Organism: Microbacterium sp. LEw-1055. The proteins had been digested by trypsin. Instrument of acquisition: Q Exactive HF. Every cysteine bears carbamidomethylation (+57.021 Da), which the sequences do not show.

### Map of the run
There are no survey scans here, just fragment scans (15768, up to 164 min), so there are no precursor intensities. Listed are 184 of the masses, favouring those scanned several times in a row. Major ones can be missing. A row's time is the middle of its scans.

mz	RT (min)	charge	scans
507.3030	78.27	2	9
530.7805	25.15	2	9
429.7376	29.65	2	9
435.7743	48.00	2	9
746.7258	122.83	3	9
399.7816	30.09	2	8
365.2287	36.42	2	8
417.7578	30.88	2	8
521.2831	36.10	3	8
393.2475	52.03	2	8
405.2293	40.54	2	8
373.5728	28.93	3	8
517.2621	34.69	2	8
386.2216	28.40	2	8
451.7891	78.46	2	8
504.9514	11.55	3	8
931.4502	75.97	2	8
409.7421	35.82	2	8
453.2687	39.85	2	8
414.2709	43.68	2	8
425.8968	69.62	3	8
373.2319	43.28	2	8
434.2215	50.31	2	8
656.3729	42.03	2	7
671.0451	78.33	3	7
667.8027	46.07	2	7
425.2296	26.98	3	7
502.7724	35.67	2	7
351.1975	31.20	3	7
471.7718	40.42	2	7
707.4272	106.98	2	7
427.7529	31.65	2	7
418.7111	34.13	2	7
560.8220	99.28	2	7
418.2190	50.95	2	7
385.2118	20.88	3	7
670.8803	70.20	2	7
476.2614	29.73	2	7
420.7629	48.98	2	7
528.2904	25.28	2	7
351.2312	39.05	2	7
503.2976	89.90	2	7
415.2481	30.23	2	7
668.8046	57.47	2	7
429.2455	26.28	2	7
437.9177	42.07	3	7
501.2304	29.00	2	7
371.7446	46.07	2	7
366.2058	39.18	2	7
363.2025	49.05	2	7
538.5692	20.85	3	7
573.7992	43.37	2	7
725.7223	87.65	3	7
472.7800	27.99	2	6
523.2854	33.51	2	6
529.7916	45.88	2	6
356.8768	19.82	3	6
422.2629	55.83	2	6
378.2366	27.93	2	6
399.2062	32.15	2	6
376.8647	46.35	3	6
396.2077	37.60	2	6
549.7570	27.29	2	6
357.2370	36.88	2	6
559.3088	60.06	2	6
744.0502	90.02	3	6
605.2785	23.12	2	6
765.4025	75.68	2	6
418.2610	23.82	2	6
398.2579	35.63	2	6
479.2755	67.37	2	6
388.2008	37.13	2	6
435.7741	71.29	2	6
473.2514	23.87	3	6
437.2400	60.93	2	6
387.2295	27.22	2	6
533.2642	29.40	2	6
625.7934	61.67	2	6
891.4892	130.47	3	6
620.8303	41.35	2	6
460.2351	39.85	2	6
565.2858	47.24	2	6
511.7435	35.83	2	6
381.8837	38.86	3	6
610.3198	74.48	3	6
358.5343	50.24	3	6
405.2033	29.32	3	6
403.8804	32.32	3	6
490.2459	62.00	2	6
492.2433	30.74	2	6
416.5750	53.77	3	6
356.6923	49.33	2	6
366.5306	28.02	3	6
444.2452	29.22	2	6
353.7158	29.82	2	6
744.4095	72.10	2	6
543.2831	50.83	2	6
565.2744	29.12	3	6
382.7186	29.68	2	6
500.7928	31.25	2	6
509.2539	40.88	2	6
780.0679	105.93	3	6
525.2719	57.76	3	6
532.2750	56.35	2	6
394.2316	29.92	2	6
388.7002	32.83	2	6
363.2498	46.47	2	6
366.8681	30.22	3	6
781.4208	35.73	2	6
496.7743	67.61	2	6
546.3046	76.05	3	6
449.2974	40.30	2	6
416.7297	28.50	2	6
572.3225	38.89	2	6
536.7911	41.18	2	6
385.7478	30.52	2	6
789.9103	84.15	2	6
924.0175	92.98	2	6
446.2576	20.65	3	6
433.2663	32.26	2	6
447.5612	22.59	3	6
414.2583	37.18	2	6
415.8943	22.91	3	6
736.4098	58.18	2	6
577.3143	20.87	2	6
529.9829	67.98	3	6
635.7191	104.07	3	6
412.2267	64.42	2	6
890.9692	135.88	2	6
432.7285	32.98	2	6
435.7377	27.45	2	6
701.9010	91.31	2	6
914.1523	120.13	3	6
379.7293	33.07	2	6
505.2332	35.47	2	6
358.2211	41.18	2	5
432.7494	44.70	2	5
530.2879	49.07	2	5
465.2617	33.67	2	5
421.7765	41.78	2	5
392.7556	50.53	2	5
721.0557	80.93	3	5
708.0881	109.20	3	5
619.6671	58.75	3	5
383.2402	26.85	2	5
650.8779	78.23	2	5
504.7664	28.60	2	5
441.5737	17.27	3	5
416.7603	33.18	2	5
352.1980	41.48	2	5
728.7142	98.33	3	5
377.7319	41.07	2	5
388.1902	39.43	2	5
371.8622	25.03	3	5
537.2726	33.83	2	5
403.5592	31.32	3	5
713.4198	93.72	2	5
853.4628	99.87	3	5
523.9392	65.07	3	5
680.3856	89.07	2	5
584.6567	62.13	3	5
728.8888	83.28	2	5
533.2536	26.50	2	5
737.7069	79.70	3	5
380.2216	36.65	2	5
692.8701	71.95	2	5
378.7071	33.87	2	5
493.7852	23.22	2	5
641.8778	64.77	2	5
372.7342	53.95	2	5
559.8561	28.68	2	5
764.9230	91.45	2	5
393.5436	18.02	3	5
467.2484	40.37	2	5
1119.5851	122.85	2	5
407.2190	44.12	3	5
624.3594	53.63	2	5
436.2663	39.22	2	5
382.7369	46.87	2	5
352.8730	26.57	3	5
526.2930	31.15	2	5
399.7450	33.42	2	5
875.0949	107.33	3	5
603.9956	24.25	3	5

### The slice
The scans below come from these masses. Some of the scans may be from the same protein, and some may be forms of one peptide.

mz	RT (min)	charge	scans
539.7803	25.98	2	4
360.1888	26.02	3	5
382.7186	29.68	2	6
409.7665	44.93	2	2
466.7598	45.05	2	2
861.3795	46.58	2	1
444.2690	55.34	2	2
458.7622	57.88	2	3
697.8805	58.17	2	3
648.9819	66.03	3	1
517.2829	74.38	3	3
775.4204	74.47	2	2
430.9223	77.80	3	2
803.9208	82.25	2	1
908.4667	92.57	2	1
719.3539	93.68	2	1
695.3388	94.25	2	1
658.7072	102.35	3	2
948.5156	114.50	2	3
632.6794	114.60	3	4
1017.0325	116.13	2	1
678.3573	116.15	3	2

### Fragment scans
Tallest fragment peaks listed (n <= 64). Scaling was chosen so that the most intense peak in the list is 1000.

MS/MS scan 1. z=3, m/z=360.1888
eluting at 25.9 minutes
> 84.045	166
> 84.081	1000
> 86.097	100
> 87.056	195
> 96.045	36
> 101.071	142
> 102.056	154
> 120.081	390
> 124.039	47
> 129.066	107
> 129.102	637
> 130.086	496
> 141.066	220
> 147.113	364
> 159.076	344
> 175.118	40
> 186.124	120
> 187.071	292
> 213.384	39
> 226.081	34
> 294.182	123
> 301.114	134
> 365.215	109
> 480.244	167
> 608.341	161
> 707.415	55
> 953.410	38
Assigned peaks: 147.113 [y1], 294.182 [y2], 365.215 [y3], 480.244 [y4], 608.341 [y5], 707.415 [y6], 129.066 [b2], 129.102 [y1-H2O], 130.086 [y1-NH3], 101.071 [a2], 301.114 [int. GEN], 84.045 [imm. E-H2O], 84.081 [imm. K-NH3], 87.056 [imm. N], 102.056 [imm. E], 120.081 [imm. F]
Best candidate: AGENVKDAFK (confidence 99%)

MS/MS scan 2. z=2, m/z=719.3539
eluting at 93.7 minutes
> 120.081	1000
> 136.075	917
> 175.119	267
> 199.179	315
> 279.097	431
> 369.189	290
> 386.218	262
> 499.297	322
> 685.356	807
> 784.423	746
Assigned peaks: 175.119 [y1], 386.218 [y3], 499.297 [y4], 685.356 [y6], 784.423 [y7], 279.097 [b2], 369.189 [y3-NH3], 120.081 [imm. F], 136.075 [imm. Y]
Best candidate: YDFDIVGELPNR (confidence 99%)

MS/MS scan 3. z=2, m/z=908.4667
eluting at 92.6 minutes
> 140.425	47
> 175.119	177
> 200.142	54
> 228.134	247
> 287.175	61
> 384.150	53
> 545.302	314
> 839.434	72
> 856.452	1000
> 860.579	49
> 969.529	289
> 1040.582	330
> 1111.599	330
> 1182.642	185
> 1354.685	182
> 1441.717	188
Assigned peaks: 175.119 [y1], 545.302 [y4], 856.452 [y7], 969.529 [y8], 1040.582 [y9], 1111.599 [y10], 1182.642 [y11], 1354.685 [y13], 1441.717 [y14], 228.134 [b3], 839.434 [y7-NH3], 200.142 [a3]
Best candidate: GGIFSGDAAALPVDEQLR (confidence 99%)

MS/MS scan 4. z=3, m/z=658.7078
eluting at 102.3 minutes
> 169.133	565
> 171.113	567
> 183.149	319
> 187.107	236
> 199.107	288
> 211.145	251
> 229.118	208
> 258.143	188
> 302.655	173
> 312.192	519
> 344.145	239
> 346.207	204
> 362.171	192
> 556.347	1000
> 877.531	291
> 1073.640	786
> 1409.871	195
Assigned peaks: 346.207 [y3], 556.347 [y5], 877.531 [y8], 1073.640 [y10], 199.107 [b2], 312.192 [b3], 258.143 [y2-NH3], 171.113 [a2], 183.149 [int. PL-CO], 211.145 [int. PL], 229.118 [int. VE], 344.145 [int. DVE], 362.171 [int. FDV]
Best candidate: TPLFDVEVPVLAHPLAQK (confidence 90%)

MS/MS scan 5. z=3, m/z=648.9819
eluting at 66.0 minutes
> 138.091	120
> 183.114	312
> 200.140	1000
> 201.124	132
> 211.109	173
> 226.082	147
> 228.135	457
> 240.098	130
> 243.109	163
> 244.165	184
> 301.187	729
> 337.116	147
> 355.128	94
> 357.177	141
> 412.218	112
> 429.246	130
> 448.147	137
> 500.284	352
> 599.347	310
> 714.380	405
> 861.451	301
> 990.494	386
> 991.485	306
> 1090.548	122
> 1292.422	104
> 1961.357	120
Assigned peaks: 244.165 [y2], 301.187 [y3], 429.246 [y4], 500.284 [y5], 599.347 [y6], 714.380 [y7], 861.451 [y8], 990.494 [y9], 228.135 [b2], 357.177 [b3], 412.218 [y4-NH3], 211.109 [b2-NH3], 200.140 [a2], 243.109 [int. NQ]
Best candidate: NLEENQQVEFDVAQGPK (confidence 99%)

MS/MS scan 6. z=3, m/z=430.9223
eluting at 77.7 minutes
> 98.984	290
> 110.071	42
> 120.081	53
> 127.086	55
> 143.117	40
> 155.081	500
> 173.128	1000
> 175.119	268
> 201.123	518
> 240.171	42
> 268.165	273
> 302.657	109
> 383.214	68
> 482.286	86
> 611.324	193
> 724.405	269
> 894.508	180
Assigned peaks: 175.119 [y1], 383.214 [y3], 482.286 [y4], 611.324 [y5], 724.405 [y6], 894.508 [y8], 201.123 [b2], 173.128 [a2], 127.086 [int. PG-CO], 155.081 [int. PG], 268.165 [int. PGL], 110.071 [imm. H]
Best candidate: SLVPGLLEVAHR (confidence 99%)

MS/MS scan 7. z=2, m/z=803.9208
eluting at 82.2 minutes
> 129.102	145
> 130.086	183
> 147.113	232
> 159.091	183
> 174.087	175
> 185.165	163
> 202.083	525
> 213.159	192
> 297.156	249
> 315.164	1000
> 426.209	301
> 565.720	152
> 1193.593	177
Assigned peaks: 147.113 [y1], 1193.593 [y10], 202.083 [b2], 315.164 [b3], 129.102 [y1-H2O], 130.086 [y1-NH3], 297.156 [b3-H2O], 174.087 [a2], 185.165 [int. LV-CO], 213.159 [int. LV]
Best candidate: NSLVVDDDYQVLVK (confidence 90%)

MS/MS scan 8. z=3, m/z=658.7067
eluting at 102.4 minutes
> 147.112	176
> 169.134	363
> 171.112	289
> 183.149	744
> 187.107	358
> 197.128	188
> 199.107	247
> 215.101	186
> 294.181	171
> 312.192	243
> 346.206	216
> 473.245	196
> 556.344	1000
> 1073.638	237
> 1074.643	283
Same precursor as scan 4 and at about the same time. Recurring here: that scan's b2, b3, y3, y5 and y10.
Assigned peaks: 147.112 [y1], 346.206 [y3], 556.344 [y5], 1073.638 [y10], 199.107 [b2], 312.192 [b3], 294.181 [b3-H2O], 171.112 [a2], 169.134 [int. VP-CO], 187.107 [int. DV-CO], 197.128 [int. VP], 215.101 [int. DV], 1074.643 [y10 isotope]
Best candidate: TPLFDVEVPVLAHPLAQK (confidence 90%)

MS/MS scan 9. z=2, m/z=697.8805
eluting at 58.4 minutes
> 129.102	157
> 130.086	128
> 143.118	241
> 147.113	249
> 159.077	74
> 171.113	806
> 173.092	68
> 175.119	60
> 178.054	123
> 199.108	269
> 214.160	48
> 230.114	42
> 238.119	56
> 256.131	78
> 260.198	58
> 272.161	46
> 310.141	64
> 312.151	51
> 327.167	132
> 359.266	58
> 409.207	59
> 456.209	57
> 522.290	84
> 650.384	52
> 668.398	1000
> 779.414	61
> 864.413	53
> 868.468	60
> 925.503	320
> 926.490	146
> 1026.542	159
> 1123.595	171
Assigned peaks: 147.113 [y1], 260.198 [y2], 359.266 [y3], 668.398 [y6], 868.468 [y8], 925.503 [y9], 1026.542 [y10], 1123.595 [y11], 171.113 [b2], 272.161 [b3], 129.102 [y1-H2O], 130.086 [y1-NH3], 650.384 [y6-H2O], 143.118 [a2], 159.077 [int. TG], 173.092 [int. AT], 199.108 [int. TP], 230.114 [int. TGA], 238.119 [int. PTG-H2O], 256.131 [int. PTG], 310.141 [int. PPD], 327.167 [int. PTGA], 409.207 [int. PPDV], 456.209 [int. PTGAE], 522.290 [int. PPDVL]
Best candidate: VATPTGAEPPDVLK (confidence 99%)

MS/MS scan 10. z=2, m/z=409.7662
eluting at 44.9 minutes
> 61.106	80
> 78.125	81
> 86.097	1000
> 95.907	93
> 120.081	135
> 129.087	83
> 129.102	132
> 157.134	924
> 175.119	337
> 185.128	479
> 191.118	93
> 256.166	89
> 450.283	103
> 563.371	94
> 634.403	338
Assigned peaks: 175.119 [y1], 450.283 [y3], 563.371 [y4], 634.403 [y5], 185.128 [b2], 256.166 [b3], 157.134 [a2], 86.097 [imm. L/I], 120.081 [imm. F]
Best candidate: AIALFKR (confidence 50%); alternatively ALALFKR (confidence 50%)

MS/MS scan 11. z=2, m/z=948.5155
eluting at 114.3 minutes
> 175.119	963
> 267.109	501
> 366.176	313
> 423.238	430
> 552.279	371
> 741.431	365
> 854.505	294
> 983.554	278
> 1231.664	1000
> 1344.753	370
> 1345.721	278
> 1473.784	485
Assigned peaks: 175.119 [y1], 741.431 [y7], 854.505 [y8], 983.554 [y9], 1231.664 [y11], 1344.753 [y12], 1473.784 [y13], 423.238 [b4], 552.279 [b5], 267.109 [int. HE], 366.176 [int. VHE]
Best candidate: SVVHELFTEIAPLVADR (confidence 90%)

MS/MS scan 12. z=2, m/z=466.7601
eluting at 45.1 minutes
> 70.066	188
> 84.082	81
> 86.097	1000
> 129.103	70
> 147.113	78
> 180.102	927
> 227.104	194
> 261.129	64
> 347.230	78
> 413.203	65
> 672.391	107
Assigned peaks: 147.113 [y1], 347.230 [y3], 672.391 [y6], 261.129 [b2], 129.103 [y1-H2O], 227.104 [int. PE], 413.203 [int. PEVS], 70.066 [imm. P], 84.082 [imm. K-NH3], 86.097 [imm. L/I]
Best candidate: IM[Oxidation]PEVSLK (confidence 90%)

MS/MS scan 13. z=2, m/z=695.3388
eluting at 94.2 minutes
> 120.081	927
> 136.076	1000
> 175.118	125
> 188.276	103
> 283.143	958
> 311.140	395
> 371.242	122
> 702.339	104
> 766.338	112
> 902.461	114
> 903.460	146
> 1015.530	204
Assigned peaks: 175.118 [y1], 766.338 [y6], 311.140 [b2], 371.242 [y3-CH4SO], 702.339 [y6-CH4SO], 902.461 [y8-CH4SO], 283.143 [a2], 120.081 [imm. F], 136.076 [imm. Y]
Best candidate: FYLSLTDDLM[Oxidation]R (confidence 90%)

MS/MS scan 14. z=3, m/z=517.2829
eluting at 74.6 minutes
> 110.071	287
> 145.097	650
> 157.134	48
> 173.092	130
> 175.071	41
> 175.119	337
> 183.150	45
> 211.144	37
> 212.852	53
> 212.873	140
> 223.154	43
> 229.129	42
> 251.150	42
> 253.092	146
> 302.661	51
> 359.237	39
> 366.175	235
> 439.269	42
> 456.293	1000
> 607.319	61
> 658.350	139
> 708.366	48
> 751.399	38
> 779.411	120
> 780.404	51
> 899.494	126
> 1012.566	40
Assigned peaks: 175.119 [y1], 359.237 [y3], 456.293 [y4], 658.350 [y6], 899.494 [y9], 1012.566 [y10], 173.092 [b2], 708.366 [b7], 779.411 [b8], 229.129 [y2-NH3], 439.269 [y4-NH3], 145.097 [a2], 183.150 [int. PL-CO], 211.144 [int. PL], 223.154 [int. HL-CO], 251.150 [int. HL], 253.092 [int. DH], 366.175 [int. IDH], 110.071 [imm. H]
Best candidate: TAIDHLGAISDPLAR (confidence 99%)

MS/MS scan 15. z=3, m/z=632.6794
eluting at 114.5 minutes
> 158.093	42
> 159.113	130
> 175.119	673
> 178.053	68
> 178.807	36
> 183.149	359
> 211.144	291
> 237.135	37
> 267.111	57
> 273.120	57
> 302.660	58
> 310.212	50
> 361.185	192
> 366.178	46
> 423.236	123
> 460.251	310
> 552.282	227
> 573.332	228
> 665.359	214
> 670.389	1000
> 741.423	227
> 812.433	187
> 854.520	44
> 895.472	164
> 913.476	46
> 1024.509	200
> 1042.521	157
Same neutral mass as scan 11, at another charge and at about the same time. The peaks in common include scan 11's b4, b5, y1, y7 and y8.
Assigned peaks: 175.119 [y1], 361.185 [y3], 460.251 [y4], 573.332 [y5], 670.389 [y6], 741.423 [y7], 854.520 [y8], 423.236 [b4], 552.282 [b5], 665.359 [b6], 812.433 [b7], 913.476 [b8], 1042.521 [b9], 158.093 [y1-NH3], 273.120 [y2-NH3], 895.472 [b8-H2O], 1024.509 [b9-H2O], 159.113 [a2], 183.149 [int. PL-CO], 211.144 [int. PL], 237.135 [int. VH], 267.111 [int. HE], 310.212 [int. PLV], 366.178 [int. VHE]
Best candidate: SVVHELFTEIAPLVADR (confidence 99%)

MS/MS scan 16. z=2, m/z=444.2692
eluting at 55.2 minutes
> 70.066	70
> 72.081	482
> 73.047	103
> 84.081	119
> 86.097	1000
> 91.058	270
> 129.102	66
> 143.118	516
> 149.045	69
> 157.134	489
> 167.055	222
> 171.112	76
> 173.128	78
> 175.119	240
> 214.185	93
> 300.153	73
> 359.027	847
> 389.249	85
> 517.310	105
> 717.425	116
Assigned peaks: 175.119 [y1], 517.310 [y5], 717.425 [y7], 171.112 [b2], 143.118 [a2], 72.081 [imm. V], 86.097 [imm. L/I]
Best candidate: AVSLSAALR (confidence 90%)

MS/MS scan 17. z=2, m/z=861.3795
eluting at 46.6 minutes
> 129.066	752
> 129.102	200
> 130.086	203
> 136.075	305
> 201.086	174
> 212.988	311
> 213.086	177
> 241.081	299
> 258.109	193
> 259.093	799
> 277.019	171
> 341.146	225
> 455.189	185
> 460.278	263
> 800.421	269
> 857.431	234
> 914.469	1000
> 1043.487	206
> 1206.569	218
Assigned peaks: 460.278 [y4], 800.421 [y7], 857.431 [y8], 914.469 [y9], 1043.487 [y10], 1206.569 [y11], 129.066 [b2], 258.109 [b3], 129.102 [y1-H2O], 130.086 [y1-NH3], 201.086 [int. AE], 213.086 [int. PD], 241.081 [int. EE-H2O], 259.093 [int. EE], 341.146 [int. PDQ], 136.075 [imm. Y]
Best candidate: GAEEEYEGGPDQLAEK (confidence 99%)

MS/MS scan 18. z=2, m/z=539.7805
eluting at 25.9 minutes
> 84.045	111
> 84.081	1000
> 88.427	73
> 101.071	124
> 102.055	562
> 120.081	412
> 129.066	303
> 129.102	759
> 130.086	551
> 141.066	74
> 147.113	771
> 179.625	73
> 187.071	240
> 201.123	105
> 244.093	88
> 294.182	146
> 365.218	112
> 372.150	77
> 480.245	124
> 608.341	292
Same neutral mass as scan 1, at another charge and at about the same time. The peaks in common include that scan's b2, y1, y2, y3, y4 and y5.
Assigned peaks: 147.113 [y1], 294.182 [y2], 365.218 [y3], 480.245 [y4], 608.341 [y5], 129.066 [b2], 372.150 [b4], 129.102 [y1-H2O], 130.086 [y1-NH3], 101.071 [a2], 187.071 [int. GE], 244.093 [int. EN], 84.045 [imm. E-H2O], 84.081 [imm. K-NH3], 102.055 [imm. E], 120.081 [imm. F]
Best candidate: AGENVKDAFK (confidence 99%)

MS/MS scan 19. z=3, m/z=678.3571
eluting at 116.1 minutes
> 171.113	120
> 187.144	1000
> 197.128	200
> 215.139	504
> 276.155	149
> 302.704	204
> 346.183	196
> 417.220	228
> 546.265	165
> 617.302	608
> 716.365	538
Assigned peaks: 346.183 [y3], 417.220 [y4], 546.265 [y5], 617.302 [y6], 716.365 [y7], 215.139 [b2], 197.128 [b2-H2O], 187.144 [a2], 171.113 [int. VA]
Best candidate: TLYPVSVTIDEVVAEAGNR (confidence 90%)

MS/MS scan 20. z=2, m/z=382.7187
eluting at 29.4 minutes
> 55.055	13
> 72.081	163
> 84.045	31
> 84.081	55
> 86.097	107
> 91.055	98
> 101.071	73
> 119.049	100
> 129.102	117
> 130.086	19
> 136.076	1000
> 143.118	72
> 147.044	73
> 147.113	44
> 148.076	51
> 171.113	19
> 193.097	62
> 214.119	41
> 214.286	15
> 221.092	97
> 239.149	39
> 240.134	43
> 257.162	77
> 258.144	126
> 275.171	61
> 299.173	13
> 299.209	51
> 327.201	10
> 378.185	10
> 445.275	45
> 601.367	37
Assigned peaks: 147.113 [y1], 275.171 [y2], 445.275 [y4], 601.367 [y6], 221.092 [b2], 129.102 [y1-H2O], 130.086 [y1-NH3], 257.162 [y2-H2O], 258.144 [y2-NH3], 193.097 [a2], 143.118 [int. GI-CO], 171.113 [int. GI], 214.119 [int. GVG], 299.173 [int. GIQ], 327.201 [int. GVGI], 72.081 [imm. V], 84.045 [imm. Q-NH3], 84.081 [imm. K-NH3], 86.097 [imm. L/I], 101.071 [imm. Q], 136.076 [imm. Y]
Best candidate: YGVGIQK (confidence 99%)

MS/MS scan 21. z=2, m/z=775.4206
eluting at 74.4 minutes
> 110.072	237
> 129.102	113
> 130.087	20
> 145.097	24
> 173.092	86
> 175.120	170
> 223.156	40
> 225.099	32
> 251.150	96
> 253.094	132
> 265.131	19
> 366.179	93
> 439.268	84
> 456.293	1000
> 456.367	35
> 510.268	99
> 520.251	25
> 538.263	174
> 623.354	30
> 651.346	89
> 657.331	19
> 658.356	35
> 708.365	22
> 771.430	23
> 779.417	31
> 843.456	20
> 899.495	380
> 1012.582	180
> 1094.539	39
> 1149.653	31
The same neutral mass as scan 14, in a different charge state and at about the same time. Shared peaks include that scan's b2, b7, b8, y1, y4, y6, y9 and y10.
Assigned peaks: 175.120 [y1], 456.293 [y4], 658.356 [y6], 771.430 [y7], 899.495 [y9], 1012.582 [y10], 1149.653 [y11], 173.092 [b2], 538.263 [b5], 651.346 [b6], 708.365 [b7], 779.417 [b8], 1094.539 [b11], 439.268 [y4-NH3], 520.251 [b5-H2O], 145.097 [a2], 510.268 [a5], 623.354 [a6], 223.156 [int. HL-CO], 225.099 [int. DH-CO], 251.150 [int. HL], 253.094 [int. DH], 366.179 [int. IDH], 110.072 [imm. H]
Best candidate: TAIDHLGAISDPLAR (confidence 99%)

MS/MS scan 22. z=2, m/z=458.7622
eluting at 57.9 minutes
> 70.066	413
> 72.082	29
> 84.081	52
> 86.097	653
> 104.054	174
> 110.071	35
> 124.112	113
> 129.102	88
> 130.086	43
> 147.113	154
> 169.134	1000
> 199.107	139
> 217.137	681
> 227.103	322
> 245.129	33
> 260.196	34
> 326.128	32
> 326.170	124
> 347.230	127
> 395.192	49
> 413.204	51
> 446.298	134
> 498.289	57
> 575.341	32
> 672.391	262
Relative to scan 12, this peptide measures about 16.00 Da lighter. Shared peaks include scan 12's y1, y3 and y6. Moved by the same mass: that scan's b2 to 245.129.
Assigned peaks: 147.113 [y1], 260.196 [y2], 347.230 [y3], 446.298 [y4], 575.341 [y5], 672.391 [y6], 245.129 [b2], 129.102 [y1-H2O], 130.086 [y1-NH3], 217.137 [a2], 199.107 [int. PE-CO], 227.103 [int. PE], 326.170 [int. PEV], 413.204 [int. PEVS], 70.066 [imm. P], 72.082 [imm. V], 84.081 [imm. K-NH3], 86.097 [imm. L/I], 104.054 [imm. M]
Best candidate: IMPEVSLK (confidence 99%)

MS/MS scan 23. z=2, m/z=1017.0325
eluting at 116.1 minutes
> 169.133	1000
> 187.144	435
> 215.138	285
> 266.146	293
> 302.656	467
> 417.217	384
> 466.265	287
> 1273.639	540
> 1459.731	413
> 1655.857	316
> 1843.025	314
Assigned peaks: 417.217 [y4], 1273.639 [y12], 1459.731 [y14], 1655.857 [y16], 215.138 [b2], 187.144 [a2]
Best candidate: TLYPVSVTIDEVVAEAGNR (confidence 90%)

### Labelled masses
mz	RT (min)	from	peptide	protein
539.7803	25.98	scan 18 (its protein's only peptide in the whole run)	AGENVKDAFK	CsbD-like protein (A0A147F445) (rests on one peptide)
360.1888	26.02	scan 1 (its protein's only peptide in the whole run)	AGENVKDAFK	CsbD-like protein (A0A147F445) (rests on one peptide)
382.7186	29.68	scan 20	YGVGIQK	-
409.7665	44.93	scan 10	AIALFKR (I or L uncertain)	secA
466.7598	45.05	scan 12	IM[Oxidation]PEVSLK	-
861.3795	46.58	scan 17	GAEEEYEGGPDQLAEK	-
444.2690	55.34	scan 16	AVSLSAALR	-
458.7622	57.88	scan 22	IMPEVSLK	-
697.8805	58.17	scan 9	VATPTGAEPPDVLK	-
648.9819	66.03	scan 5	NLEENQQVEFDVAQGPK	-
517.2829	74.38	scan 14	TAIDHLGAISDPLAR	-
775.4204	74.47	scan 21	TAIDHLGAISDPLAR	-
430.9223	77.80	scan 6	SLVPGLLEVAHR	-
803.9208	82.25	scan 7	NSLVVDDDYQVLVK	-
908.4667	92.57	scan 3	GGIFSGDAAALPVDEQLR	-
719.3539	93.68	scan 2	YDFDIVGELPNR	-
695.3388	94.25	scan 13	FYLSLTDDLM[Oxidation]R	secA
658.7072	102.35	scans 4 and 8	TPLFDVEVPVLAHPLAQK	valS
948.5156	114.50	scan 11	SVVHELFTEIAPLVADR	-
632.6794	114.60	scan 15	SVVHELFTEIAPLVADR	-
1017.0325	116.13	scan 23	TLYPVSVTIDEVVAEAGNR	-
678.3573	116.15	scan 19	TLYPVSVTIDEVVAEAGNR	-

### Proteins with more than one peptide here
- Scans 10 and 13: 2 peptides of Protein translocase subunit SecA (secA, A0A147F6V5, Microbacterium testaceum). These scans cover residues 298-304 and 583-593 of its 934 residues.